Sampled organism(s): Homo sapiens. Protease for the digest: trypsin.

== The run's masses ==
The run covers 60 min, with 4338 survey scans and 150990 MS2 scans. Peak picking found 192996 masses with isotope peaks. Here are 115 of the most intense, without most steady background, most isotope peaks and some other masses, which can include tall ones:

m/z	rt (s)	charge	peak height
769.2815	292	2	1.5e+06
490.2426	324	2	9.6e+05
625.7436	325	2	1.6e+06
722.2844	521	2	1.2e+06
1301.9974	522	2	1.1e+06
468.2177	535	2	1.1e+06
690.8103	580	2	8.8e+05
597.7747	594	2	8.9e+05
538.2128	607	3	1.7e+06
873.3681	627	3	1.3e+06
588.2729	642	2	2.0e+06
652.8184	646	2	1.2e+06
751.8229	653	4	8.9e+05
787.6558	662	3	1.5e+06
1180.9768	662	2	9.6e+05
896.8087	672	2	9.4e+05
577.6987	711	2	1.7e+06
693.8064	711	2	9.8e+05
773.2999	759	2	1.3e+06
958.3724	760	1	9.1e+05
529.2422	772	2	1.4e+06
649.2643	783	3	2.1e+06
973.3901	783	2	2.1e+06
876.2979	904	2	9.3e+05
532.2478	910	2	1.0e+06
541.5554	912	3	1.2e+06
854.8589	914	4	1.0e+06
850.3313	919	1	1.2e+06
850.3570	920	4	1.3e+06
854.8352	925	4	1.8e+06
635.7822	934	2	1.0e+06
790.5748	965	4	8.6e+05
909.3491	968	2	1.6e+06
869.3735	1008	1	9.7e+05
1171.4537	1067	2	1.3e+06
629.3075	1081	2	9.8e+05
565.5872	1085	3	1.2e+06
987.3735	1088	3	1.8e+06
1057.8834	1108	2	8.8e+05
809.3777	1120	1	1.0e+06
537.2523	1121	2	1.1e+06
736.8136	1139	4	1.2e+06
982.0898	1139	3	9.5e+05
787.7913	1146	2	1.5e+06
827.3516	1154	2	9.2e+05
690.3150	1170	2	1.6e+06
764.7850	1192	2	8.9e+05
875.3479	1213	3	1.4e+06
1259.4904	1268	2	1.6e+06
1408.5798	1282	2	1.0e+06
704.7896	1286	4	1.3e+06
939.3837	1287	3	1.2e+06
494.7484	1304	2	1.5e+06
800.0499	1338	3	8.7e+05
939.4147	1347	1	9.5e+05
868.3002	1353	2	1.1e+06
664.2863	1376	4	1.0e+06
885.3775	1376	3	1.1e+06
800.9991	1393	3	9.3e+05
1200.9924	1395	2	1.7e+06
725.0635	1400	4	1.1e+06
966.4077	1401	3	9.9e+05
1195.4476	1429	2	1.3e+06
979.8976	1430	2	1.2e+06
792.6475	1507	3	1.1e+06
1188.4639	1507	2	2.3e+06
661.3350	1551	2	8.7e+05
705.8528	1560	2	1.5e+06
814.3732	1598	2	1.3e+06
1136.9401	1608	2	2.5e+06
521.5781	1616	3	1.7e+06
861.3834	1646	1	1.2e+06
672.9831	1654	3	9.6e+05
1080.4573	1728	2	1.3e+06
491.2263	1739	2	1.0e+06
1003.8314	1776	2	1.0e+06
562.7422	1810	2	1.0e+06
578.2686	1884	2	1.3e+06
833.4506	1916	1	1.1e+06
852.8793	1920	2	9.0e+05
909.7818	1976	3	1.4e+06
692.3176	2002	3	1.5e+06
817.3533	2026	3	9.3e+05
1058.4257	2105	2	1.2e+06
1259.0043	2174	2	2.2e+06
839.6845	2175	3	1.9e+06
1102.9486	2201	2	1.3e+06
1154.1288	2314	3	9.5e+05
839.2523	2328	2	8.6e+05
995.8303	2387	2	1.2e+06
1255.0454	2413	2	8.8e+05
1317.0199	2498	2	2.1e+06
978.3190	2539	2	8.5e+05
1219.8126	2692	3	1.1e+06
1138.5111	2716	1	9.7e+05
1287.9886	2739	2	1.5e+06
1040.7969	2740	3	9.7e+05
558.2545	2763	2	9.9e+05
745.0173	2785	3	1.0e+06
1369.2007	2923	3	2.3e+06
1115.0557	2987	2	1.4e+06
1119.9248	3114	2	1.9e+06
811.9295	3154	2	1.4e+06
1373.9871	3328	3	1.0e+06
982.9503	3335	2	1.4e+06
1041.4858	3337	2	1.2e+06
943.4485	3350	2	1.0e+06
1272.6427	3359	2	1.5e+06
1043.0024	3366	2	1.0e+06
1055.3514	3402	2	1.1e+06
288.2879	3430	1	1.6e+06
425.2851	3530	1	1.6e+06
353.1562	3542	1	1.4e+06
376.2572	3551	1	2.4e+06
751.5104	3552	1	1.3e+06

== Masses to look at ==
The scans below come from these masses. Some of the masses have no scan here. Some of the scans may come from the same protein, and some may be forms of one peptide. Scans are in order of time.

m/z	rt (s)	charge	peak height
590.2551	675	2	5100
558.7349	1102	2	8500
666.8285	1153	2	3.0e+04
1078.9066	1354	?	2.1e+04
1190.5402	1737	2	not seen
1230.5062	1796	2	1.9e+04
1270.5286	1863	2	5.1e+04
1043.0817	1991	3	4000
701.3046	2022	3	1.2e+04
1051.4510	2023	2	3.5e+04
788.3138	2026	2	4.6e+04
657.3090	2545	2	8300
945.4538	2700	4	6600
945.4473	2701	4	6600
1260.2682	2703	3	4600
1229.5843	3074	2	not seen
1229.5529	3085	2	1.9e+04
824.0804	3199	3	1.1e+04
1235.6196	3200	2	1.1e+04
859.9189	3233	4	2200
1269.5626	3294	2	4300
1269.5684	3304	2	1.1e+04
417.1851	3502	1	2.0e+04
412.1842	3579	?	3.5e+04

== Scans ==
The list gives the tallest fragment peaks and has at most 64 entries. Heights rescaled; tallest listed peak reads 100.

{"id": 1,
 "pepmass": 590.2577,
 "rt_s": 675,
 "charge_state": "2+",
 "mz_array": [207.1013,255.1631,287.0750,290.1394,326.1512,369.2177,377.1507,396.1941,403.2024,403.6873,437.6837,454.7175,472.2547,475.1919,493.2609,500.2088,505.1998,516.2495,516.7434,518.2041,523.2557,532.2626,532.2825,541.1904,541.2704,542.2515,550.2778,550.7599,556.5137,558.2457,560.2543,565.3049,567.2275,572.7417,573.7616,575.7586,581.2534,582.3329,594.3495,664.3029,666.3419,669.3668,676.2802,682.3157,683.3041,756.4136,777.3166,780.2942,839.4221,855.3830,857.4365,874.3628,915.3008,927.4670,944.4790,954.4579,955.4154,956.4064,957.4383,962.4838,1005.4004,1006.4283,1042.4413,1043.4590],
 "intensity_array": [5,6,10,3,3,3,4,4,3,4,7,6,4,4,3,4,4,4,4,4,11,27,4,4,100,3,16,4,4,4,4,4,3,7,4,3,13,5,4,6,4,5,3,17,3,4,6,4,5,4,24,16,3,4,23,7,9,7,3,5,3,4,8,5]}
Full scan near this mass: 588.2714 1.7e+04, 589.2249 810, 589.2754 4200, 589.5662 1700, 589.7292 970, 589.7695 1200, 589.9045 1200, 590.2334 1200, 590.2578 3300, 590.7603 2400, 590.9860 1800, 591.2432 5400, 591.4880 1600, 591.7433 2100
Proposed sequence: HSTSSLS[Phospho]PQR
Probability correct: 99%
Source protein: Histone-lysine N-methyltransferase 2A (KMT2A, Q03164)
Annotated peaks: b3 = 326.1512, b5 = 500.2088, prec-H3PO4++ = 541.2704, y4 = 567.2275, prec-H2O++ = 581.2534, y5-H3PO4 = 582.3329, y6-H3PO4 = 669.3668, b7-H3PO4 = 682.3157, y7-H3PO4 = 756.4136, b7 = 780.2942, y8-H3PO4 = 857.4365, y9-H3PO4 = 944.4790, y8 = 955.4154, b9 = 1005.4004, y9 = 1042.4413

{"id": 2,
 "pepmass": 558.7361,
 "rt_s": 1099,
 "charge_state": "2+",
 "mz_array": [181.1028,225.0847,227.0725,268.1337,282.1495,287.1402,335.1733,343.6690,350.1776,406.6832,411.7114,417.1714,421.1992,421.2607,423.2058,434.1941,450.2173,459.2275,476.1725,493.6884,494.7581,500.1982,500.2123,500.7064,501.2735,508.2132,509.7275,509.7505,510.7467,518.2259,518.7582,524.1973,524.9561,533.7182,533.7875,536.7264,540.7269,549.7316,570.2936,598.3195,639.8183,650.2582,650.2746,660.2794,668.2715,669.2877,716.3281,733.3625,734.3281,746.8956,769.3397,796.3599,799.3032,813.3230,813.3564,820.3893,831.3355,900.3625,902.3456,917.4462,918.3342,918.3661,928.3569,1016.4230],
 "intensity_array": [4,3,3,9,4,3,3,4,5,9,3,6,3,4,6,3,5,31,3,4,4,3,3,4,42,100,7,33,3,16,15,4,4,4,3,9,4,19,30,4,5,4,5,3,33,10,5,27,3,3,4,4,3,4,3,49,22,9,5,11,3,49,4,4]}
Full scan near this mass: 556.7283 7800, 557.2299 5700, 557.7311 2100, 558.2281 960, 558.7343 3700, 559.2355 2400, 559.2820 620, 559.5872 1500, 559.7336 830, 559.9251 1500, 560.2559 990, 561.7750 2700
Proposed sequence: TPSYS[Phospho]PTQR
Probability correct: 99%
Source protein: Histone-lysine N-methyltransferase 2A (KMT2A, Q03164)
Annotated peaks: y8-H3PO4++ = 459.2275, y4 = 501.2735, y8++ = 508.2132, prec-H3PO4++ = 509.7505, b5-H3PO4 = 518.2259, prec-H2O++ = 549.7316, y5-H3PO4 = 570.2936, y5-H2O = 650.2582, y5 = 668.2715, y6-H3PO4 = 733.3625, y6-H2O = 813.3230, y7-H3PO4 = 820.3893, y6 = 831.3355, y7-H2O = 900.3625, y8-H3PO4 = 917.4462, y7 = 918.3661

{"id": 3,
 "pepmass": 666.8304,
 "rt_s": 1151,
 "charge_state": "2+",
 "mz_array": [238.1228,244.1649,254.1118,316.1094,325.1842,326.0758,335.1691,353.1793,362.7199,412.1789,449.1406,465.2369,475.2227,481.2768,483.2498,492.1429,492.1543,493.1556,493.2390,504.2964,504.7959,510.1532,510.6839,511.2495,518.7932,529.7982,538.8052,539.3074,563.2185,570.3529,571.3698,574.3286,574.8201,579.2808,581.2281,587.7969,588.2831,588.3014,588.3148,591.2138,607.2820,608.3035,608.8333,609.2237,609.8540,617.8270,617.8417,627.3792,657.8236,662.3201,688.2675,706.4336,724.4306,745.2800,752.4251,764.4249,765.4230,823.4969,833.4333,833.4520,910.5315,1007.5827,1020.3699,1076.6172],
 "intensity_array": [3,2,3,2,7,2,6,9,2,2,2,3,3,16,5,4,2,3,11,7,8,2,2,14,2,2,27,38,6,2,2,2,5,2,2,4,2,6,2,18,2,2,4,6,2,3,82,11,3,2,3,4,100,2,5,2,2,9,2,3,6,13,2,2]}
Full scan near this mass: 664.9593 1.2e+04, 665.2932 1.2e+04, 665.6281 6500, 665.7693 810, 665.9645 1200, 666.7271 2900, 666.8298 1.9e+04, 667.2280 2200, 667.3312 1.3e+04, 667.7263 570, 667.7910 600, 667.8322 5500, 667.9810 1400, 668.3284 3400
Proposed sequence: SAS[Phospho]PSVPGPTKPK
Probability correct: 99%
Source protein: Histone-lysine N-methyltransferase 2A (KMT2A, Q03164)
Annotated peaks: y2 = 244.1649, b3 = 326.0758, int PGPT = 353.1793, y7++ = 362.7199, b5-H3PO4 = 412.1789, int PGPTK = 481.2768, b5-H2O = 492.1543, y10++ = 504.2964, y10++ isotope = 504.7959, b5 = 510.1532, b6-H3PO4 = 511.2495, y11-H3PO4++ = 538.8052, y5 = 570.3529, y12-H3PO4++ = 574.3286, y11-NH3++ = 579.2808, a6 = 581.2281, y11++ = 587.7969, b6-H2O = 591.2138, b7-H3PO4 = 608.3035, b6 = 609.2237, prec-H3PO4++ = 617.8417, y6 = 627.3792, prec-H2O++ = 657.8236, b7-H2O = 688.2675, y7 = 724.4306, b8-H2O = 745.2800, y8 = 823.4969, y9 = 910.5315, y10 = 1007.5827, y11-H3PO4 = 1076.6172

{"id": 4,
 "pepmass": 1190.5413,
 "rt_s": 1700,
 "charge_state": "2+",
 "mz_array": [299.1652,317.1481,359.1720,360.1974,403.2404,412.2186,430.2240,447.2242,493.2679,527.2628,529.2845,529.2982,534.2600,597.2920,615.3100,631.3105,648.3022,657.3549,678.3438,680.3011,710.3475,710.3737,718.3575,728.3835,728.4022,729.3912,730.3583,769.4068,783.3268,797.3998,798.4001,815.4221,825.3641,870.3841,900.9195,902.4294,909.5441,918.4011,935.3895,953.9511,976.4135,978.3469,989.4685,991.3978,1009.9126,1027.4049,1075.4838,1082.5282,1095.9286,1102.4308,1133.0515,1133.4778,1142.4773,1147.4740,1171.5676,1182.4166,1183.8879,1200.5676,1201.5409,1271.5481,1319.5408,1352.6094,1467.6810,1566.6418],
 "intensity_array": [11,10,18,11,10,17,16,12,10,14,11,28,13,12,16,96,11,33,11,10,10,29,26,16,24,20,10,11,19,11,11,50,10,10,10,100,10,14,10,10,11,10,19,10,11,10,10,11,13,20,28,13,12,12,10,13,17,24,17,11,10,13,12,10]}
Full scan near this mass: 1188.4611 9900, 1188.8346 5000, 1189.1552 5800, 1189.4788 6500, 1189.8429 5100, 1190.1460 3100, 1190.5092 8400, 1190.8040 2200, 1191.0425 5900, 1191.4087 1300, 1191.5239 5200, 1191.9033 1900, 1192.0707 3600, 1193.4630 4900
Proposed sequence: ALSSAVQASPTS[Phospho]PGGSPSSPSSGQR
Probability correct: 85%
Other candidates: ALSSAVQASPT[Phospho]SPGGSPSSPSSGQR 10%
Too few site-determining ions to place the modification firmly.
Source protein: Histone-lysine N-methyltransferase 2A (KMT2A, Q03164)
Annotated peaks under the best match: y3 = 360.1974, b5-H2O = 412.2186, b5 = 430.2240, y4 = 447.2242, b6 = 529.2982, y5 = 534.2600, y6 = 631.3105, b7 = 657.3549, b8-H2O = 710.3737, y7 = 718.3575, b8 = 728.4022, y16++ = 783.3268, b9-H2O = 797.3998, b9-NH3 = 798.4001, b9 = 815.4221, y9 = 902.4294, y10 = 989.4685, b12-H3PO4 = 1082.5282, y13 = 1200.5676, y16-H3PO4 = 1467.6810

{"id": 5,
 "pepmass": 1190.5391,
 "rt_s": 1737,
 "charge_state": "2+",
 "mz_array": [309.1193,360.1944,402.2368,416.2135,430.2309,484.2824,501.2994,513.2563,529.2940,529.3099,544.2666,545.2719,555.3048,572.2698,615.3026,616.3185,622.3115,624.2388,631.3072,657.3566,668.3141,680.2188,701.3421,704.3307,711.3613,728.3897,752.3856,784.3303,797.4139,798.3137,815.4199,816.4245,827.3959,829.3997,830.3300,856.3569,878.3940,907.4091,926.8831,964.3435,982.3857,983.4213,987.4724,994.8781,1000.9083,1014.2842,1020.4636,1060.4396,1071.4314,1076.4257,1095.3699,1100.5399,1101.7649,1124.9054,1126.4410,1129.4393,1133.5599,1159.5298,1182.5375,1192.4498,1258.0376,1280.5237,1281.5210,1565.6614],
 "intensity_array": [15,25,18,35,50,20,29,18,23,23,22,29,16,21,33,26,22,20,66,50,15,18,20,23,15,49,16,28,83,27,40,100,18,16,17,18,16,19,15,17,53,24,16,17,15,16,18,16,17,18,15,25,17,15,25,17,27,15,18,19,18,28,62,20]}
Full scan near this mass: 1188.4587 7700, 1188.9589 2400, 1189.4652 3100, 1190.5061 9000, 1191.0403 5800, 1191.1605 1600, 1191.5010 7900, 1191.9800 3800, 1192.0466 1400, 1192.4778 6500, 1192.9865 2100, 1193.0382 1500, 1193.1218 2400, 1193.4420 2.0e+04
Same precursor as scan 4. A modification may sit on another residue here, which would move the fragments between the two sites. Recurring here: scan 4's b5, b6, b7, b8, b9, y3 and y6.
Proposed sequence: ALSSAVQASPTSPGGSPSS[Phospho]PSSGQR
Probability correct: 80%
Other candidates: ALSSAVQASPTSPGGSPS[Phospho]SPSSGQR 5%
Too few site-determining ions to place the modification firmly.
Source protein: Histone-lysine N-methyltransferase 2A (KMT2A, Q03164)
Annotated peaks under the best match: y3 = 360.1944, b5 = 430.2309, a6 = 501.2994, b6 = 529.2940, y6 = 631.3072, b7 = 657.3566, b8-NH3 = 711.3613, b8 = 728.3897, b9-H2O = 797.4139, y7 = 798.3137, b9 = 815.4199, y9 = 982.3857, b12 = 1100.5399, y11 = 1126.4410, y13-H3PO4 = 1182.5375, y13 = 1280.5237, y16 = 1565.6614

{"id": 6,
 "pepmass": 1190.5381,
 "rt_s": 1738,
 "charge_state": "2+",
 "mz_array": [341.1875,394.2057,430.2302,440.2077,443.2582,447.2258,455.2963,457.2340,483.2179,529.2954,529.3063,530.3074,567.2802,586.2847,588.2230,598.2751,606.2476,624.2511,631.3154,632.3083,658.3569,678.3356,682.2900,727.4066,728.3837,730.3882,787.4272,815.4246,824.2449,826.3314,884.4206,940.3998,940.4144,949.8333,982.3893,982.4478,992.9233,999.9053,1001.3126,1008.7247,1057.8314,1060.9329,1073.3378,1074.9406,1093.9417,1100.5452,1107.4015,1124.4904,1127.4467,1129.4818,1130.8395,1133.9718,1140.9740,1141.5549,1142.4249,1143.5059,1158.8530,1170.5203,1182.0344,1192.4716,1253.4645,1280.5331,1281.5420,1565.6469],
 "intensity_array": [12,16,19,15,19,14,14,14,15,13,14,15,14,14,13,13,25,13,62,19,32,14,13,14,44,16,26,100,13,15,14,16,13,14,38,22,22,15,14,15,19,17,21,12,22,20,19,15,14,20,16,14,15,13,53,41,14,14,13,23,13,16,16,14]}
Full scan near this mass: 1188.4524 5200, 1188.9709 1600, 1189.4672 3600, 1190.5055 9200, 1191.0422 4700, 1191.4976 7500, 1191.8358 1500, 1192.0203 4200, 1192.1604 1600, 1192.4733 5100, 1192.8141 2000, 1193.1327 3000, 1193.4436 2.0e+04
The same precursor as scan 4. A modification may sit on another residue here, which would move the fragments between the two sites. The peaks in common include scan 4's b5, b6, b9, y4 and y6.
Proposed sequence: ALSSAVQASPTSPGGSPSS[Phospho]PSSGQR
Probability correct: 80%
Other candidates: ALSSAVQASPTSPGGSPS[Phospho]SPSSGQR 10%
Too few site-determining ions to place the modification firmly.
Source protein: Histone-lysine N-methyltransferase 2A (KMT2A, Q03164)
Annotated peaks under the best match: b4-H2O = 341.1875, b5 = 430.2302, int PTSPG = 440.2077, y4 = 447.2258, int PGGSPS = 483.2179, b6 = 529.2954, y6 = 631.3154, b8 = 728.3837, a9 = 787.4272, b9 = 815.4246, y9-H3PO4 = 884.4206, y9 = 982.3893, b12 = 1100.5452, prec-H3PO4++ = 1141.5549, prec-NH3++ = 1182.0344, y13 = 1280.5331, y13 isotope = 1281.5420, y16 = 1565.6469

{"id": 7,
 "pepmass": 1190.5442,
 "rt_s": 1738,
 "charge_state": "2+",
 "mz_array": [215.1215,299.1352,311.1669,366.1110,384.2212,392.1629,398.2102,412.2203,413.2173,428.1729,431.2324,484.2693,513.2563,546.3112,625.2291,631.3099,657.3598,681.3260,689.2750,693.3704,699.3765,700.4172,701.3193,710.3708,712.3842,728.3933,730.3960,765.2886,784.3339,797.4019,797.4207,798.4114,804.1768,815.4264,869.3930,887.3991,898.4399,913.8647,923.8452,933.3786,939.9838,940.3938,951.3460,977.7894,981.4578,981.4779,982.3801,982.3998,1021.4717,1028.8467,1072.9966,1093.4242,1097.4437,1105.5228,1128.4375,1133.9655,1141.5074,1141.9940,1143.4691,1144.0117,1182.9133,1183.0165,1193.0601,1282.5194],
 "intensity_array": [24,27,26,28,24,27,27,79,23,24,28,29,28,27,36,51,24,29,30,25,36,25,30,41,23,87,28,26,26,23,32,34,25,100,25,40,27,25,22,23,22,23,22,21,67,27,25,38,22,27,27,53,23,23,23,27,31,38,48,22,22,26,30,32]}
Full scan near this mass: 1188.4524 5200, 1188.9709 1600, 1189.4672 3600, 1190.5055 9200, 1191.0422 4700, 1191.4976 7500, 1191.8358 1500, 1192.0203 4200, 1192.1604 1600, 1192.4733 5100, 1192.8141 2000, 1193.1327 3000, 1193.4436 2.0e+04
The same precursor as scan 4. A modification may sit on another residue here, which would move the fragments between the two sites. The peaks in common include that scan's b7, b8, b9 and y6.
Proposed sequence: ALSSAVQASPTSPGGSPSS[Phospho]PSSGQR
Probability correct: 50%
Other candidates: ALSSAVQASPTSPGGSPS[Phospho]SPSSGQR 5%
Too few site-determining ions to place the modification firmly.
Source protein: Histone-lysine N-methyltransferase 2A (KMT2A, Q03164), if the peptide is right
Annotated peaks under the best match: int SPGG = 299.1352, b5-H2O = 412.2203, y6 = 631.3099, b7 = 657.3598, b8 = 728.3933, b9-H2O = 797.4207, b9 = 815.4264, y9 = 982.3998

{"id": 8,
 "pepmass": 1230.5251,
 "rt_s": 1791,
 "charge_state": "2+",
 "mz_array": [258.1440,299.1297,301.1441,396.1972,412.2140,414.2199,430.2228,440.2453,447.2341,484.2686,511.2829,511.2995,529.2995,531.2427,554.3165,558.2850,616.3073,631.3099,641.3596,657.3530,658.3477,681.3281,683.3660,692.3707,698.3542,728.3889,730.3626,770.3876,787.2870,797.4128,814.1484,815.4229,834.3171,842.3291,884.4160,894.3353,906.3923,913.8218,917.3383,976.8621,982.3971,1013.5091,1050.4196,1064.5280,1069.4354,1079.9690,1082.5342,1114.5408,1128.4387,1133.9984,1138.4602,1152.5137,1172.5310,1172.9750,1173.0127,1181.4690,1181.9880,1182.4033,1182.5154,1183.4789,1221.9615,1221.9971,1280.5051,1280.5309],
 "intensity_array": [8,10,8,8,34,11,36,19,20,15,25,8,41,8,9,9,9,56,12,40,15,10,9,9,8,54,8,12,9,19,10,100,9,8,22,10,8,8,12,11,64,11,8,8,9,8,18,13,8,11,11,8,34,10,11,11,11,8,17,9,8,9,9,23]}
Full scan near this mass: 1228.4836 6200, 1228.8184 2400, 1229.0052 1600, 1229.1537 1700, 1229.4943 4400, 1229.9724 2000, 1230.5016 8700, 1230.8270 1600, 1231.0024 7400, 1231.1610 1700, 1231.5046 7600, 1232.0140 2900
Compared with scan 4, the neutral mass is about 79.97 Da heavier. Shared peaks include scan 4's b5, b6, b7, b8, b9, y4 and y6. Moved by the same mass: that scan's y9 to 982.3971, y10 to 1069.4354, y13 to 1280.5309.
Proposed sequence: ALSSAVQASPTS[Phospho]PGGSPSS[Phospho]PSSGQR
Probability correct: 70%
Other candidates: ALSSAVQAS[Phospho]PTSPGGSPSS[Phospho]PSSGQR 10%; ALSSAVQASPT[Phospho]SPGGSPSS[Phospho]PSSGQR 5%; ALSSAVQASPTS[Phospho]PGGSPS[Phospho]SPSSGQR 5%
Too few site-determining ions to place the modification firmly.
Source protein: Histone-lysine N-methyltransferase 2A (KMT2A, Q03164)
Annotated peaks under the best match: int SAV = 258.1440, b5-H2O = 412.2140, b5 = 430.2228, y4 = 447.2341, b6-H2O = 511.2829, b6 = 529.2995, y6 = 631.3099, b7 = 657.3530, b8 = 728.3889, b9-H2O = 797.4128, b9 = 815.4229, y9-H3PO4 = 884.4160, y9 = 982.3971, b11 = 1013.5091, y10 = 1069.4354, b12-H3PO4 = 1082.5342, y23++ = 1138.4602, y12 = 1183.4789, prec-NH3++ = 1221.9971, y13 = 1280.5309

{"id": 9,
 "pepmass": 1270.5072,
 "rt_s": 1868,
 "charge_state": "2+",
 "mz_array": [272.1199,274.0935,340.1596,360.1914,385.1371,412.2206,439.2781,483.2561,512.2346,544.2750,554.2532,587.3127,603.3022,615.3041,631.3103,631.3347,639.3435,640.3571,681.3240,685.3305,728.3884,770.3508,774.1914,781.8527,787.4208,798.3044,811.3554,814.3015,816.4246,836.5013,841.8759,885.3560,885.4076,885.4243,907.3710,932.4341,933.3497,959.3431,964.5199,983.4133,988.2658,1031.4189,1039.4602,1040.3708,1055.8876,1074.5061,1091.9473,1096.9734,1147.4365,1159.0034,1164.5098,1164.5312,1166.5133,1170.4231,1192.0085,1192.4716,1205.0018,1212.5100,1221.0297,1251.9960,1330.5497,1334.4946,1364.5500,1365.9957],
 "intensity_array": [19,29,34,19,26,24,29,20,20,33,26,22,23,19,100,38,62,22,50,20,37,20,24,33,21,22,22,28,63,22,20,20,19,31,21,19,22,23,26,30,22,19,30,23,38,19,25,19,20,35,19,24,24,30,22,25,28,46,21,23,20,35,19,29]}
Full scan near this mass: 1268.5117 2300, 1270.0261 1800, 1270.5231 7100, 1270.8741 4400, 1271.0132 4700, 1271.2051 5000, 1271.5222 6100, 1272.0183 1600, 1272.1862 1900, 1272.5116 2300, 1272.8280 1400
Proposed sequence: ALSSAVQASPTS[Phospho]PGGS[Phospho]PSS[Phospho]PSSGQR
Probability correct: 25%
Other candidates: ALSSAVQASPTS[Phospho]PGGSPS[Phospho]S[Phospho]PSSGQR 5%; ALSSAVQASPTSPGGS[Phospho]PS[Phospho]S[Phospho]PSSGQR 5%; ALSSAVQASPT[Phospho]SPGGS[Phospho]PSS[Phospho]PSSGQR 5%
Too few site-determining ions to place the modification firmly.
Source protein: Histone-lysine N-methyltransferase 2A (KMT2A, Q03164), if the peptide is right
Annotated peaks under the best match: y3 = 360.1914, y6 = 631.3103, b7-H2O = 639.3435, b8 = 728.3884, y7 = 798.3044, y16-H3PO4++ = 814.3015, y20++ = 1055.8876

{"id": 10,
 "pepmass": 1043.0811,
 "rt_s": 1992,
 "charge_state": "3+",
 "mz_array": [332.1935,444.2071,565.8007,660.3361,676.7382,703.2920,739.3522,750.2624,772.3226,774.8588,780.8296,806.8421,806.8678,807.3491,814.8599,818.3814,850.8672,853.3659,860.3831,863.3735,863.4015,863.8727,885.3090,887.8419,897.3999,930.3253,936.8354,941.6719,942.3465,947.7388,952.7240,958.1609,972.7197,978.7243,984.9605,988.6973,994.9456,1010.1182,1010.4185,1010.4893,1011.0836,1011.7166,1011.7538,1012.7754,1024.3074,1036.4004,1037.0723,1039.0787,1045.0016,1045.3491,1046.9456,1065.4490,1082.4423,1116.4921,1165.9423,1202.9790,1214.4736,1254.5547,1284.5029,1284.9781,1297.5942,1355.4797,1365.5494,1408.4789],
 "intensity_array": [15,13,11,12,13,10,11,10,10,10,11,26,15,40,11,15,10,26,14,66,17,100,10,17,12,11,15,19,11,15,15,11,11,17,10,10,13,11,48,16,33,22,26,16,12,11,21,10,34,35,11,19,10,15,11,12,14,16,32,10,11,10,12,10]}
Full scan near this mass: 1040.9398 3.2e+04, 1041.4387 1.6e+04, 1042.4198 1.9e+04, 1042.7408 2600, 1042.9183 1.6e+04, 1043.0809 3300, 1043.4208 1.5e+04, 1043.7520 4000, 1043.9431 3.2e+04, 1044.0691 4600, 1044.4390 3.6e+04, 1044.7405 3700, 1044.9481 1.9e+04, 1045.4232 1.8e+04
Proposed sequence: S[Phospho]AEGQVDGADDLSTSDEDDLYYYNFTR as its M+1 isotope
Probability correct: 35%
Source protein: Histone-lysine N-methyltransferase 2A (KMT2A, Q03164), if the peptide is right
Annotated peaks: y12++ = 807.3491, y13++ = 850.8672, y6 = 863.4015, prec-NH3+++ = 1037.0723, y9 = 1254.5547

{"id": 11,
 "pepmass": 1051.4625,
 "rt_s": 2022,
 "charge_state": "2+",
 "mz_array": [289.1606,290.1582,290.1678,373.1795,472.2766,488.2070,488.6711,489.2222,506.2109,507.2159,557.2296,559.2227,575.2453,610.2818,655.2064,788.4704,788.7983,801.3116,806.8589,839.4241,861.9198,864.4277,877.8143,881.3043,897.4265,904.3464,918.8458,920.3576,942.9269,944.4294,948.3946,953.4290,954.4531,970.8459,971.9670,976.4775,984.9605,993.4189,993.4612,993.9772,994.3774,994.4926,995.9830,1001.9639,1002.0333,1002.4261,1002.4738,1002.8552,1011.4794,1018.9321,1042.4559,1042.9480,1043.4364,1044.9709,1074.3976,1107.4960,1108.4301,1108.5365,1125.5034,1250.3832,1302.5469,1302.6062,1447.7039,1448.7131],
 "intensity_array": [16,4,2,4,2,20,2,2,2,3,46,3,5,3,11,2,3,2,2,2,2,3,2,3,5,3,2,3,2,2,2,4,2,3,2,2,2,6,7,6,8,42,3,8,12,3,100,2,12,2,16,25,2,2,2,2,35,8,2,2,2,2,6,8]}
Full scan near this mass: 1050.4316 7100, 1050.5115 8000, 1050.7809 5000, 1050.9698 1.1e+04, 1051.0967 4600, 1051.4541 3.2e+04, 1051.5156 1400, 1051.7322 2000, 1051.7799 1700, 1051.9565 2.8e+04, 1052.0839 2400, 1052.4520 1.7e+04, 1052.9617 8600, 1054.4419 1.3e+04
Proposed sequence: SREDS[Phospho]PELNPPPGIEDNR
Probability correct: 99%
Source protein: Histone-lysine N-methyltransferase 2A (KMT2A, Q03164)
Annotated peaks: y2 = 289.1606, b3 = 373.1795, b4 = 488.2070, b5-H3PO4 = 557.2296, b5 = 655.2064, b7 = 881.3043, y8 = 897.4265, y9-H2O = 976.4775, b8 = 994.3774, y9 = 994.4926, prec-H3PO4++ = 1002.4738, prec-H2O++ = 1042.4559, prec-NH3++ = 1042.9480, b10-H3PO4 = 1107.4960, b9 = 1108.4301, y10 = 1108.5365, b11 = 1302.5469, y13 = 1447.7039, y13 isotope = 1448.7131

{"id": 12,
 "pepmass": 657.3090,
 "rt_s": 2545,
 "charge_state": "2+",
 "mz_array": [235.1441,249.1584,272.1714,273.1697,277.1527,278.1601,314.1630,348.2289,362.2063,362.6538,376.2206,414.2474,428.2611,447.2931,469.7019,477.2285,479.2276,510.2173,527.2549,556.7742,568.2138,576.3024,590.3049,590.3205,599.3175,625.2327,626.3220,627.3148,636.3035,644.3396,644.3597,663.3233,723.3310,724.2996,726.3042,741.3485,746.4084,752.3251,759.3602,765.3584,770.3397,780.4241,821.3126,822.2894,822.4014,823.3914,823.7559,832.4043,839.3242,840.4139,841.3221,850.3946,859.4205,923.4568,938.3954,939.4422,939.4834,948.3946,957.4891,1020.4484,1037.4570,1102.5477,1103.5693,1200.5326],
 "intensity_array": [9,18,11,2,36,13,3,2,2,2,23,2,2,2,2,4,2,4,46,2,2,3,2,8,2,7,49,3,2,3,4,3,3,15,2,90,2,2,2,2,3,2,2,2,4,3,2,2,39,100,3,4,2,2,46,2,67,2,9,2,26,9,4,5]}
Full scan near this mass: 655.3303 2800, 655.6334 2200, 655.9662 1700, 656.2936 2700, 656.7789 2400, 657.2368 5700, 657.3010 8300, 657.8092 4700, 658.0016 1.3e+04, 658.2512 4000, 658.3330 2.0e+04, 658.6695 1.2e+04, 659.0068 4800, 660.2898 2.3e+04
Proposed sequence: IYVVDVGS[Phospho]EPR
Probability correct: 99%
Source protein: Methanethiol oxidase (SELENBP1, Q13228)
Annotated peaks: a2 = 249.1584, y2 = 272.1714, b2 = 277.1527, a3 = 348.2289, int YVV = 362.2063, y6++ = 362.6538, b3 = 376.2206, y8++ = 469.7019, y5-H3PO4 = 527.2549, y4 = 568.2138, b5 = 590.3205, y5 = 625.2327, y6-H3PO4 = 626.3220, y6 = 724.2996, y7-H3PO4 = 741.3485, b7 = 746.4084, y7-H2O = 821.3126, y7-NH3 = 822.2894, y7 = 839.3242, y8-H3PO4 = 840.4139, y8 = 938.3954, y9-H3PO4 = 939.4834, y9-NH3 = 1020.4484, y9 = 1037.4570, y10-H3PO4 = 1102.5477, y10 = 1200.5326

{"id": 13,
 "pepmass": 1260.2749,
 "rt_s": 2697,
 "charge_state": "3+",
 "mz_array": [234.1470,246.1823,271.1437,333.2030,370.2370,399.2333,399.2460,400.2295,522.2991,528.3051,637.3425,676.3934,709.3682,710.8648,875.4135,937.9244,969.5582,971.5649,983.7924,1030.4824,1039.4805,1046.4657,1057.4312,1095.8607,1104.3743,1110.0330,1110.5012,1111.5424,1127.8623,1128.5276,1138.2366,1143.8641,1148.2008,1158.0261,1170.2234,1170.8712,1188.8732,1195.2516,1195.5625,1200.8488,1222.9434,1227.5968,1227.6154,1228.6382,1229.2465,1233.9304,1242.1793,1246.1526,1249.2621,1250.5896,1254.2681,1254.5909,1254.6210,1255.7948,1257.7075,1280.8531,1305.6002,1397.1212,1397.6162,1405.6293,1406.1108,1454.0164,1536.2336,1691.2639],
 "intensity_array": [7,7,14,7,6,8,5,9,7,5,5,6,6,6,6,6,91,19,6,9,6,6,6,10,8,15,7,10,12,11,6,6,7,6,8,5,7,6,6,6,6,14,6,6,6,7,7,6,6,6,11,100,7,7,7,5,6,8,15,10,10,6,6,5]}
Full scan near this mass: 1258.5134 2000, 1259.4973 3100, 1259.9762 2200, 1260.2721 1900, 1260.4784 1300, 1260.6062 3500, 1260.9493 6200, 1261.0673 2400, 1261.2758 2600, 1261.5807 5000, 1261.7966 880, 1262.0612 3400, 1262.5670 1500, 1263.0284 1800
Proposed sequence: QAAKPPDLNPETEESIPSRSS[Phospho]PEGPDPPVLTEVSK
Probability correct: 30%
Other candidates: QAAKPPDLNPETEES[Phospho]IPSRSSPEGPDPPVLTEVSK 10%; QAAKPPDLNPETEESIPS[Phospho]RSSPEGPDPPVLTEVSK 10%; QAAKPPDLNPETEESIPSRS[Phospho]SPEGPDPPVLTEVSK 5%
Too few site-determining ions to place the modification firmly.
Source protein: Histone-lysine N-methyltransferase 2A (KMT2A, Q03164), if the peptide is right
Annotated peaks under the best match: y2 = 234.1470, b3 = 271.1437, b4 = 399.2333, y6 = 676.3934, y9 = 969.5582, b21++ = 1158.0261, prec-H3PO4+++ = 1227.6154, b24-H3PO4++ = 1250.5896, prec-H2O+++ = 1254.2681, prec-NH3+++ = 1254.5909, b26-NH3++ = 1397.1212, b26-NH3++ isotope = 1397.6162, b26++ = 1405.6293, y28++ = 1536.2336

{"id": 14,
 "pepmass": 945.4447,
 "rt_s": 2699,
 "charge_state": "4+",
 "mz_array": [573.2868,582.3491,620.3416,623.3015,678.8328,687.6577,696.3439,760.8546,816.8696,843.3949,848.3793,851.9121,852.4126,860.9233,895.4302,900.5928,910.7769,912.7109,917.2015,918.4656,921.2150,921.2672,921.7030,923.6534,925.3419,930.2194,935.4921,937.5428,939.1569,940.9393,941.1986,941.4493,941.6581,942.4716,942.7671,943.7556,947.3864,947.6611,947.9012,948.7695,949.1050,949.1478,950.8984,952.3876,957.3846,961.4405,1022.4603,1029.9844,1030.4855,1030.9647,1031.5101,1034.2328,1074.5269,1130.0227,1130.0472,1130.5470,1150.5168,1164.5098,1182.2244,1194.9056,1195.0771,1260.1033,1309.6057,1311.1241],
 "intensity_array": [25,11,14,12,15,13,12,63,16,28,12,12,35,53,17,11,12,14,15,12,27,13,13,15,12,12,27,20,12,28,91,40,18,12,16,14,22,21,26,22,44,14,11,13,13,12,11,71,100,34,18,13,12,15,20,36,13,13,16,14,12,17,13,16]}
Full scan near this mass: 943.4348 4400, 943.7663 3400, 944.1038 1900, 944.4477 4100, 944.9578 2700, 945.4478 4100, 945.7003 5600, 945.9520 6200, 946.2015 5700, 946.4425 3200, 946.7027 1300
Proposed sequence: QAAKPPDLNPETEESIPSRSSPEGPDPPVLTEVS[Phospho]K
Probability correct: 25%
Other candidates: QAAKPPDLNPETEESIPSRSSPEGPDPPVLT[Phospho]EVSK 15%; QAAKPPDLNPETEESIPSRSS[Phospho]PEGPDPPVLTEVSK 15%
Too few site-determining ions to place the modification firmly.
Source protein: Histone-lysine N-methyltransferase 2A (KMT2A, Q03164), if the peptide is right
Annotated peaks under the best match: b12-NH3++ = 623.3015, b13++ = 696.3439, b14++ = 760.8546, b16-H2O++ = 851.9121, b16-NH3++ = 852.4126, b16++ = 860.9233, b26+++ = 910.7769, b9-NH3 = 918.4656, b9 = 935.4921, prec-H2O++++ = 940.9393, prec-NH3++++ = 941.1986, prec-NH3++++ isotope = 941.4493, y26+++ = 948.7695, y26+++ isotope = 949.1050, y19++ = 1029.9844, y19++ isotope = 1030.4855, y9-H2O = 1031.5101, b20++ = 1074.5269, y21++ = 1130.0472, y21++ isotope = 1130.5470, y24++ = 1309.6057

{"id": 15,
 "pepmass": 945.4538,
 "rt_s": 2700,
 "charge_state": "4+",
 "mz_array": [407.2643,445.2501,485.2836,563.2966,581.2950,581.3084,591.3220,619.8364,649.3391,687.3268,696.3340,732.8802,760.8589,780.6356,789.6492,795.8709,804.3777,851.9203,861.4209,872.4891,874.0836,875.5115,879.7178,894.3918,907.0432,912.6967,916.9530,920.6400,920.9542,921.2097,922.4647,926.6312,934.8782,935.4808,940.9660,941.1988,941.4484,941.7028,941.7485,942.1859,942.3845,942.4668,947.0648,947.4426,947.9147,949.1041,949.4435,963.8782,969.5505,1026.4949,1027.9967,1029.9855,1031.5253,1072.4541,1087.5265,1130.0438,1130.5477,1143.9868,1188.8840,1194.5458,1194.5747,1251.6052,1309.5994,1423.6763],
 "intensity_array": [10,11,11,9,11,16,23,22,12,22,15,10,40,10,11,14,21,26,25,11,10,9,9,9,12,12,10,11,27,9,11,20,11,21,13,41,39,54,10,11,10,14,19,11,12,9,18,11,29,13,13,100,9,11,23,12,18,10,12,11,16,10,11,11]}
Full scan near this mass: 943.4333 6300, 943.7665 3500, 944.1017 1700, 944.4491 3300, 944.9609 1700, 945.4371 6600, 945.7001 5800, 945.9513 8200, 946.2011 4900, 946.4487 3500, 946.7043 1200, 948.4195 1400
Proposed sequence: QAAKPPDLNPETEESIPSRSS[Phospho]PEGPDPPVLTEVSK
Probability correct: 60%
Other candidates: QAAKPPDLNPETEESIPSRS[Phospho]SPEGPDPPVLTEVSK 15%; QAAKPPDLNPETEESIPS[Phospho]RSSPEGPDPPVLTEVSK 10%
Too few site-determining ions to place the modification firmly.
Source protein: Histone-lysine N-methyltransferase 2A (KMT2A, Q03164)
Annotated peaks under the best match: int PPVL = 407.2643, y9++ = 485.2836, y5 = 563.2966, b11++ = 581.2950, y11++ = 591.3220, y12++ = 619.8364, b13-H2O++ = 687.3268, b13++ = 696.3340, y14++ = 732.8802, b14++ = 760.8589, b15-NH3++ = 795.8709, b15++ = 804.3777, b16-H2O++ = 851.9203, y8 = 872.4891, prec-H3PO4++++ = 920.9542, prec-H3PO4++++ isotope = 921.2097, b9 = 935.4808, prec-H2O++++ = 940.9660, prec-NH3++++ = 941.1988, prec-NH3++++ isotope = 941.4484, prec-NH3++++ 2nd isotope = 941.7028, y9 = 969.5505, y19++ = 1029.9855, y21++ = 1130.0438, y21++ isotope = 1130.5477, y22++ = 1194.5747, y24++ = 1309.5994

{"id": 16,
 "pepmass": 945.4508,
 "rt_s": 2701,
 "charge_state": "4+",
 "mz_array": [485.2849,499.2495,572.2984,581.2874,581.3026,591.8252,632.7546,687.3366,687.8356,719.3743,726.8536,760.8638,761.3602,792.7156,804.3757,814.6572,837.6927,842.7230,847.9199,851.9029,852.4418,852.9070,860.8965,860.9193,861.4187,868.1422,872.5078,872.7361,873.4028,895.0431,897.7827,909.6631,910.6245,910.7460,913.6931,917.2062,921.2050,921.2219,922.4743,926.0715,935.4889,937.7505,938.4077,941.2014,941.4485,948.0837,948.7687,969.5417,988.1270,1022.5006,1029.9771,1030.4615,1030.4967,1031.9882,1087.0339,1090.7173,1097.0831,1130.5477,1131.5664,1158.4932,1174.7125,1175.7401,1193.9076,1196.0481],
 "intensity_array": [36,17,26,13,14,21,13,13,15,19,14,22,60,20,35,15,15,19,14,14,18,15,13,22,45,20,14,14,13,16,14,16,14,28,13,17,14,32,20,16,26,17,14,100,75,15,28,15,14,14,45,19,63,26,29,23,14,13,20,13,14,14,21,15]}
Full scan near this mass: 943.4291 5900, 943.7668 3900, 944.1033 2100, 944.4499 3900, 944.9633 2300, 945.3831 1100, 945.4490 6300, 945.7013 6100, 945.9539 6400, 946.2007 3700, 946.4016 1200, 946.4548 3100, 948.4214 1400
Proposed sequence: QAAKPPDLNPETEESIPSRSS[Phospho]PEGPDPPVLTEVSK
Probability correct: 40%
Other candidates: QAAKPPDLNPETEESIPSRS[Phospho]SPEGPDPPVLTEVSK 10%; QAAKPPDLNPETEESIPS[Phospho]RSSPEGPDPPVLTEVSK 5%
Too few site-determining ions to place the modification firmly.
Source protein: Histone-lysine N-methyltransferase 2A (KMT2A, Q03164), if the peptide is right
Annotated peaks under the best match: y9++ = 485.2849, b11-H2O++ = 572.2984, b11++ = 581.3026, b13-H2O++ = 687.3366, b13-NH3++ = 687.8356, b14++ = 760.8638, b15++ = 804.3757, b16-H2O++ = 851.9029, b16++ = 860.9193, b16++ isotope = 861.4187, y8 = 872.5078, y24+++ = 873.4028, b9 = 935.4889, prec-NH3++++ = 941.2014, prec-NH3++++ isotope = 941.4485, y26+++ = 948.7687, b19-NH3++ = 1022.5006, y19++ = 1029.9771, y33+++ = 1193.9076

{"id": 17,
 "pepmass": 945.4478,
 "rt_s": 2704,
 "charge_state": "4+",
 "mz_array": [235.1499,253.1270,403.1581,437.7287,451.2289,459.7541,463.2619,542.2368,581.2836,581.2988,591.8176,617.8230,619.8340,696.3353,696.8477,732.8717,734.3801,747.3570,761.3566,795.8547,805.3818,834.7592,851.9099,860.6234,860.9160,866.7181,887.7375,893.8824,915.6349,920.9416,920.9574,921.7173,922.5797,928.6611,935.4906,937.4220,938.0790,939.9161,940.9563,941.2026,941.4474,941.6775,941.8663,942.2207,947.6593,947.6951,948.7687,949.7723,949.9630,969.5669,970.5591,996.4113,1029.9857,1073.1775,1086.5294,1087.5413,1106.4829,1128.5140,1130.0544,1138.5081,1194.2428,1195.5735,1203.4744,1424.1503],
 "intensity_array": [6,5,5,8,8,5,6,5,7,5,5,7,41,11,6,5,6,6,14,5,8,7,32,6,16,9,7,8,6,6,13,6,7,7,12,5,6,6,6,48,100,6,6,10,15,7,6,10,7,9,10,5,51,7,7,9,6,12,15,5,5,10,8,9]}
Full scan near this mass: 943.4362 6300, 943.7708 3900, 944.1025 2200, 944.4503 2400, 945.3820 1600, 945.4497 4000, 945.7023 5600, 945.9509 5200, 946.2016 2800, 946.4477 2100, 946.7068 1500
Proposed sequence: QAAKPPDLNPETEESIPSRSS[Phospho]PEGPDPPVLTEVSK
Probability correct: 60%
Other candidates: QAAKPPDLNPETEESIPSRS[Phospho]SPEGPDPPVLTEVSK 15%; QAAKPPDLNPETEESIPS[Phospho]RSSPEGPDPPVLTEVSK 10%; QAAKPPDLNPETEESIPSRSSPEGPDPPVLTEVS[Phospho]K 5%
Too few site-determining ions to place the modification firmly.
Source protein: Histone-lysine N-methyltransferase 2A (KMT2A, Q03164)
Annotated peaks under the best match: b3-H2O = 253.1270, b11++ = 581.2988, y12++ = 619.8340, b13++ = 696.3353, y14++ = 732.8717, b15-NH3++ = 795.8547, b16-H2O++ = 851.9099, b16++ = 860.9160, b24+++ = 866.7181, prec-H3PO4++++ = 920.9574, b9 = 935.4906, b26+++ = 937.4220, prec-H2O++++ = 940.9563, prec-NH3++++ = 941.2026, prec-NH3++++ isotope = 941.4474, y26+++ = 948.7687, y9 = 969.5669, y19++ = 1029.9857, y20++ = 1086.5294, y21++ = 1130.0544

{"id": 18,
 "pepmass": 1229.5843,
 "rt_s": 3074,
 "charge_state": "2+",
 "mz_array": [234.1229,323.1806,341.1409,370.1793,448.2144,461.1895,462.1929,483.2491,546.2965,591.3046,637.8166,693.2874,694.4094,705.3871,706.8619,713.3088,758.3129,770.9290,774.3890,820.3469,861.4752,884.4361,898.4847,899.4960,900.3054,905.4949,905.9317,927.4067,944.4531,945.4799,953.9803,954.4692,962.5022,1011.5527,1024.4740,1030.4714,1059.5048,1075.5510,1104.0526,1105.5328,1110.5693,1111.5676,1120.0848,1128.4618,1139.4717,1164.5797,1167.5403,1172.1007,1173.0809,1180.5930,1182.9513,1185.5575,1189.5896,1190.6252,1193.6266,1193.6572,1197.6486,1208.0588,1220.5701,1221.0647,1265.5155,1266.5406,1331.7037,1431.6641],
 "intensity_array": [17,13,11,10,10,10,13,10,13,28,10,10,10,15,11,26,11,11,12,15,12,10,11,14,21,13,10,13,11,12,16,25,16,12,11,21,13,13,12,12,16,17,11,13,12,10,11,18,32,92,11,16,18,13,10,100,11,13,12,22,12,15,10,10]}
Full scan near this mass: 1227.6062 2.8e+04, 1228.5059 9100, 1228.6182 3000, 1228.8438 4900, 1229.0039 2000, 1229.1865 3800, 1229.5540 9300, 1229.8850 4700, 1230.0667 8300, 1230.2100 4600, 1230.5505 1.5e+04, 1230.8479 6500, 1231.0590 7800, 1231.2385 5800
Proposed sequence: GPGEPDSPT[Phospho]PLHPPTPPILSTDR
Probability correct: 60%
Other candidates: GPGEPDS[Phospho]PTPLHPPTPPILSTDR 30%
Too few site-determining ions to place the modification firmly.
Source protein: Histone-lysine N-methyltransferase 2A (KMT2A, Q03164)
Annotated peaks under the best match: b4 = 341.1409, y4-NH3 = 461.1895, y5 = 591.3046, y14++ = 770.9290, b9-H3PO4 = 820.3469, y8 = 898.4847, b9-H2O = 900.3054, y17-H2O++ = 944.4531, b11-H3PO4 = 1030.4714, y19++ = 1059.5048, b11 = 1128.4618, b12-H3PO4 = 1167.5403, prec-H3PO4++ = 1180.5930, y11 = 1193.6572, prec-H2O++ = 1220.5701, prec-NH3++ = 1221.0647, b12 = 1265.5155

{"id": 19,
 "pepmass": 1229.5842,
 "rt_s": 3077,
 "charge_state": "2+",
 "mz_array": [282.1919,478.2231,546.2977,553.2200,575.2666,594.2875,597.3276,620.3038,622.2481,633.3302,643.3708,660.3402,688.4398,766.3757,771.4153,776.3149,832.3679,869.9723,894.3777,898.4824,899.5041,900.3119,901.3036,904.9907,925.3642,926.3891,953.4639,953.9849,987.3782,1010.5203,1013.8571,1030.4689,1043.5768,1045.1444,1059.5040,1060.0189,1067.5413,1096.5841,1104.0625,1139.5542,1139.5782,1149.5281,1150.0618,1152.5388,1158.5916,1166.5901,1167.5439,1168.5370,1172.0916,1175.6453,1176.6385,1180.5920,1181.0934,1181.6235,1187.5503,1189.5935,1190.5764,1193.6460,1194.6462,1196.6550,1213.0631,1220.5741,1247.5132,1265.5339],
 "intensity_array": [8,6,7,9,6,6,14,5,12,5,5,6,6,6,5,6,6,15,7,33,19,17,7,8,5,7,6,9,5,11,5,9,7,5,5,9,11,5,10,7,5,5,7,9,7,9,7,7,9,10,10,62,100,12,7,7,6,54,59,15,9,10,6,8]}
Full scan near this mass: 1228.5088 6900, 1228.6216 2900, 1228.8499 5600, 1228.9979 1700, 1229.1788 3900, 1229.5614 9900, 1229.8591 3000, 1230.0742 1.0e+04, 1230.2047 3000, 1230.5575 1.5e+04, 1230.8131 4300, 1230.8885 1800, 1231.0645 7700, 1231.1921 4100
Proposed sequence: GPGEPDS[Phospho]PTPLHPPTPPILSTDR
Probability correct: 90%
Source protein: Histone-lysine N-methyltransferase 2A (KMT2A, Q03164)
Annotated peaks: y4 = 478.2231, int PTPLH = 546.2977, b6 = 553.2200, y11++ = 597.3276, b7-H3PO4 = 622.2481, y16++ = 869.9723, y8 = 898.4824, b9-H2O = 900.3119, y17++ = 953.4639, y19-H3PO4++ = 1010.5203, b11-H3PO4 = 1030.4689, y19++ = 1059.5040, y10 = 1096.5841, y21++ = 1152.5388, b12-H3PO4 = 1167.5439, b12-H3PO4 isotope = 1168.5370, y11-H2O = 1175.6453, y11-NH3 = 1176.6385, prec-H3PO4++ = 1180.5920, prec-H3PO4++ isotope = 1181.0934, y11 = 1193.6460, y11 isotope = 1194.6462, prec-H2O++ = 1220.5741, b12-H2O = 1247.5132, b12 = 1265.5339

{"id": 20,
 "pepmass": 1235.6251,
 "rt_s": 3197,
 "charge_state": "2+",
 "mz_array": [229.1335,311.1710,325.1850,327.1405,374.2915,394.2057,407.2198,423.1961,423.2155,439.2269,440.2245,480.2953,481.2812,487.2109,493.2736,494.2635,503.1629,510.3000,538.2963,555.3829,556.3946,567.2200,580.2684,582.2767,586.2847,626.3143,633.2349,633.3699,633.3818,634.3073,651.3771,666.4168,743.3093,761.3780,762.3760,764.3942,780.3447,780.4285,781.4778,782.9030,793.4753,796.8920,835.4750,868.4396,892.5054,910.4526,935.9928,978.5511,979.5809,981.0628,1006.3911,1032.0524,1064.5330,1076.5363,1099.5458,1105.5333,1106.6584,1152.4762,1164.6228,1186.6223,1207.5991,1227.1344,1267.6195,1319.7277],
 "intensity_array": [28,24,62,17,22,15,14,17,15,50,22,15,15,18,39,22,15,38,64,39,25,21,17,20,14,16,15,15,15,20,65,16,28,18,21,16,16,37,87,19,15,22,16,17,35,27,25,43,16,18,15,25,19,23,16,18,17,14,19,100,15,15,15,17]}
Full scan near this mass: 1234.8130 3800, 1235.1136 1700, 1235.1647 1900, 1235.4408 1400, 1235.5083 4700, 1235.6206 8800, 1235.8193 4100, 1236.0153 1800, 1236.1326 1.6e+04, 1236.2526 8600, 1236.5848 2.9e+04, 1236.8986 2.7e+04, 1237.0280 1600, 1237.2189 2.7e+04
Proposed sequence: GGPVQVLEDEELKS[Phospho]QPEPLVVK
Probability correct: 90%
Source protein: Methanethiol oxidase (SELENBP1, Q13228)
Annotated peaks: b4 = 311.1710, int PVQ = 325.1850, b5 = 439.2269, int EDEE = 503.1629, a6 = 510.3000, b6 = 538.2963, y5 = 555.3829, b7-H2O = 633.3699, b7 = 651.3771, y6-H2O = 666.4168, b8 = 780.4285, y7 = 781.4778, y8-NH3 = 892.5054, y9-H3PO4 = 978.5511, y9 = 1076.5363, y10-H3PO4 = 1106.6584, prec-H3PO4++ = 1186.6223

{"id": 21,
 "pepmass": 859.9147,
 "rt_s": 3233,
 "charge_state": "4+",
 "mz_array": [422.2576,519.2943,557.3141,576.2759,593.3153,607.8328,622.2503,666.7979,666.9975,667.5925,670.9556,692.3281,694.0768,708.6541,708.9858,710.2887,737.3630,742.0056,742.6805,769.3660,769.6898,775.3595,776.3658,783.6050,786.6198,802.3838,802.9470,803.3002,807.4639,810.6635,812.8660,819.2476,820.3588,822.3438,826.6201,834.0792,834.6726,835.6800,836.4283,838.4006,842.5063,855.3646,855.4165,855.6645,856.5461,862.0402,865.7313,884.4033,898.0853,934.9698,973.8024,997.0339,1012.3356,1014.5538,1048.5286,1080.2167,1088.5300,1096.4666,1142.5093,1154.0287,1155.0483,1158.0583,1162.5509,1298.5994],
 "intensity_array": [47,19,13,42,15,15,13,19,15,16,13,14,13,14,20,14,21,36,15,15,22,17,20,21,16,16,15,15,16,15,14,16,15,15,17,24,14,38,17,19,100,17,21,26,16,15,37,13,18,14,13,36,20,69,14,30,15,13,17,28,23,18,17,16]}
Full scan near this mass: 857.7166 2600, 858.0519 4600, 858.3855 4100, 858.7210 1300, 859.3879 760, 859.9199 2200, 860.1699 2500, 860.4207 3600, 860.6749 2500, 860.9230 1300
Proposed sequence: S[Phospho]PGC[Carbamidomethyl]RPLPSAGSPTPTTHEIVTVGDPLLSSGLR
Probability correct: 55%
Other candidates: SPGC[Carbamidomethyl]RPLPSAGS[Phospho]PTPTTHEIVTVGDPLLSSGLR 20%; SPGC[Carbamidomethyl]RPLPS[Phospho]AGSPTPTTHEIVTVGDPLLSSGLR 5%
Too few site-determining ions to place the modification firmly.
Source protein: Histone-lysine N-methyltransferase 2A (KMT2A, Q03164)
Annotated peaks under the best match: y11++ = 557.3141, y12++ = 607.8328, b19+++ = 670.9556, b20+++ = 708.6541, b20+++ isotope = 708.9858, b22+++ = 775.3595, y8 = 842.5063, prec-H2O++++ = 855.4165, prec-NH3++++ = 855.6645, b25+++ = 865.7313, b26+++ = 898.0853, y10 = 1014.5538, b22-NH3++ = 1154.0287

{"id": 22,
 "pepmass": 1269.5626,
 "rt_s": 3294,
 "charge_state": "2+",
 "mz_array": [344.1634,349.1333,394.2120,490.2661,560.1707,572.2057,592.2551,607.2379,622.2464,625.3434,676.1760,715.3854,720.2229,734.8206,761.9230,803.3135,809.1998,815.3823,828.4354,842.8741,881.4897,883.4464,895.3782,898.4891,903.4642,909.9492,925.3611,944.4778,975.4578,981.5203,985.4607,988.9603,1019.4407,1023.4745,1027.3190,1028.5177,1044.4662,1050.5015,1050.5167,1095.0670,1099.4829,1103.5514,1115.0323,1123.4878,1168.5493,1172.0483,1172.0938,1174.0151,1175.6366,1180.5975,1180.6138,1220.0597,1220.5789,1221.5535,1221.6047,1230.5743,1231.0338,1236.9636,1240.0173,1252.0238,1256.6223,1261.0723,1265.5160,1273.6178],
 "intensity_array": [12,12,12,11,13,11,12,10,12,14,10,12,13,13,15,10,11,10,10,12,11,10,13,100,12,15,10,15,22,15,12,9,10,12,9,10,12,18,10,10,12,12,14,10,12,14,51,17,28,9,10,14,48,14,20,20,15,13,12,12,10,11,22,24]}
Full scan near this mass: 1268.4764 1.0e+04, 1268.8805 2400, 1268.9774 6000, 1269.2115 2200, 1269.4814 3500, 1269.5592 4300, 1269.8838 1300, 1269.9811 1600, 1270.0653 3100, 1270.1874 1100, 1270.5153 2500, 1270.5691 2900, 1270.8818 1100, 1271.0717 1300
Against scan 19, the neutral mass is about 79.96 Da heavier. Shared peaks include that scan's b12 and y8. Moved by the same mass, divided by the ion's charge: that scan's y11 to 1273.6178, y16++ to 909.9492, y19++ to 1099.4829.
Proposed sequence: GPGEPDS[Phospho]PTPLHPPT[Phospho]PPILSTDR
Probability correct: 85%
Source protein: Histone-lysine N-methyltransferase 2A (KMT2A, Q03164)
Annotated peaks: b7-H3PO4 = 622.2464, b7 = 720.2229, y14-H3PO4++ = 761.9230, y8-NH3 = 881.4897, y8 = 898.4891, y16++ = 909.9492, y17-H3PO4++ = 944.4778, y9-H3PO4 = 981.5203, y19-H3PO4++ = 1050.5167, y19++ = 1099.4829, y20-H3PO4++ = 1115.0323, y11-H3PO4 = 1175.6366, prec-H3PO4++ = 1220.5789, prec-NH3++ = 1261.0723, b12 = 1265.5160, y11 = 1273.6178

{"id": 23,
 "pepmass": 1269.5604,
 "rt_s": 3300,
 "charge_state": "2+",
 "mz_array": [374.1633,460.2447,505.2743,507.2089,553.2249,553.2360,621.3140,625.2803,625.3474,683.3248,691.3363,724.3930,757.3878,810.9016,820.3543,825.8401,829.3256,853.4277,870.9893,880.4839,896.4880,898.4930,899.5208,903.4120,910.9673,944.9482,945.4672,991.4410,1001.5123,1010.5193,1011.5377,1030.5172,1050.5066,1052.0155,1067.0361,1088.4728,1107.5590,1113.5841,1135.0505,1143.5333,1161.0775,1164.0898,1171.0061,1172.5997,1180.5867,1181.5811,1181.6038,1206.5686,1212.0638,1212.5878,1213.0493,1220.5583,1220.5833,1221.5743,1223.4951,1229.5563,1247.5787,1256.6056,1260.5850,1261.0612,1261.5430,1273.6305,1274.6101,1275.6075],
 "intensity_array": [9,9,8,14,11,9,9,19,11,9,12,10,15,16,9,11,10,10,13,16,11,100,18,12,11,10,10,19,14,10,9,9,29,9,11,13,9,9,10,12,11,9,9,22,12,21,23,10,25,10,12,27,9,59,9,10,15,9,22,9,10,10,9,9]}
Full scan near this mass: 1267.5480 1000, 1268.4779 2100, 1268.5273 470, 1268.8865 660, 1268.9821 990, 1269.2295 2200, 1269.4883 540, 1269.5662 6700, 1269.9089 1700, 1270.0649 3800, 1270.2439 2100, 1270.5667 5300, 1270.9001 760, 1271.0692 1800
Proposed sequence: GPGEPDSPT[Phospho]PLHPPT[Phospho]PPILSTDR
Probability correct: 60%
Other candidates: GPGEPDS[Phospho]PTPLHPPT[Phospho]PPILSTDR 25%
Too few site-determining ions to place the modification firmly.
Source protein: Histone-lysine N-methyltransferase 2A (KMT2A, Q03164)
Annotated peaks under the best match: y3-NH3 = 374.1633, b6 = 553.2249, y14++ = 810.9016, b9-H3PO4 = 820.3543, y8-H2O = 880.4839, y8 = 898.4930, y19-H3PO4++ = 1050.5066, y21-H3PO4++ = 1143.5333, prec-H3PO4++ = 1220.5833, y11-NH3 = 1256.6056, prec-H2O++ = 1260.5850, prec-NH3++ = 1261.0612, y11 = 1273.6305

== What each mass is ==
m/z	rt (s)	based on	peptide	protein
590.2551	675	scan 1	HSTSSLS[Phospho]PQR	KMT2A
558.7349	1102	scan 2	TPSYS[Phospho]PTQR	KMT2A
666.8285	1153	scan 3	SAS[Phospho]PSVPGPTKPK	KMT2A
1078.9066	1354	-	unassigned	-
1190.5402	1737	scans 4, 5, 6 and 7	ALSSAVQASPTS[Phospho]PGGSPSSPSSGQR (site uncertain)	KMT2A
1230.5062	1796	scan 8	ALSSAVQASPTS[Phospho]PGGSPSS[Phospho]PSSGQR (site uncertain)	KMT2A
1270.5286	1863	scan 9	ALSSAVQASPTS[Phospho]PGGS[Phospho]PSS[Phospho]PSSGQR (only a guess)	KMT2A, if the peptide is right
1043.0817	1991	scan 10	S[Phospho]AEGQVDGADDLSTSDEDDLYYYNFTR as its M+1 isotope (only a guess)	KMT2A, if the peptide is right
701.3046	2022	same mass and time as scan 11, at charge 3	SREDS[Phospho]PELNPPPGIEDNR	KMT2A
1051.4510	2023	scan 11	SREDS[Phospho]PELNPPPGIEDNR	KMT2A
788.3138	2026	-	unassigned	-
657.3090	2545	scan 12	IYVVDVGS[Phospho]EPR	SELENBP1
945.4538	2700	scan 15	QAAKPPDLNPETEESIPSRSS[Phospho]PEGPDPPVLTEVSK (site uncertain)	KMT2A
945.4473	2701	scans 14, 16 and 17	QAAKPPDLNPETEESIPSRSS[Phospho]PEGPDPPVLTEVSK (site uncertain)	KMT2A
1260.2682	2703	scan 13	QAAKPPDLNPETEESIPSRSS[Phospho]PEGPDPPVLTEVSK (only a guess)	KMT2A, if the peptide is right
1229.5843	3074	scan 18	GPGEPDSPT[Phospho]PLHPPTPPILSTDR (site uncertain)	KMT2A
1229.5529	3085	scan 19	GPGEPDS[Phospho]PTPLHPPTPPILSTDR	KMT2A
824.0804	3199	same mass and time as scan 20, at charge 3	GGPVQVLEDEELKS[Phospho]QPEPLVVK	SELENBP1
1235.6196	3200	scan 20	GGPVQVLEDEELKS[Phospho]QPEPLVVK	SELENBP1
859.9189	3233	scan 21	S[Phospho]PGC[Carbamidomethyl]RPLPSAGSPTPTTHEIVTVGDPLLSSGLR (site uncertain)	KMT2A
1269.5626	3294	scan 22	GPGEPDS[Phospho]PTPLHPPT[Phospho]PPILSTDR	KMT2A
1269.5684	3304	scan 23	GPGEPDSPT[Phospho]PLHPPT[Phospho]PPILSTDR (site uncertain)	KMT2A
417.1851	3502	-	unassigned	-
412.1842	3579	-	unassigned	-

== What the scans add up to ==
- Scans 1, 2, 3, 4, 5, 6, 8, 11, 15, 17, 18, 19, 21, 22 and 23: 8 peptides of Histone-lysine N-methyltransferase 2A (KMT2A, Q03164). These scans cover residues 1665-1699, 1831-1871, 2147-2188, 2195-2204 and 3500-3537 of its 3969 residues. Scans 7, 9, 10, 13, 14 and 16 may belong here too.
- Scans 12 and 20: 2 peptides of Methanethiol oxidase (SELENBP1, Q13228). These scans cover residues 104-114 and 358-379 of its 472 residues.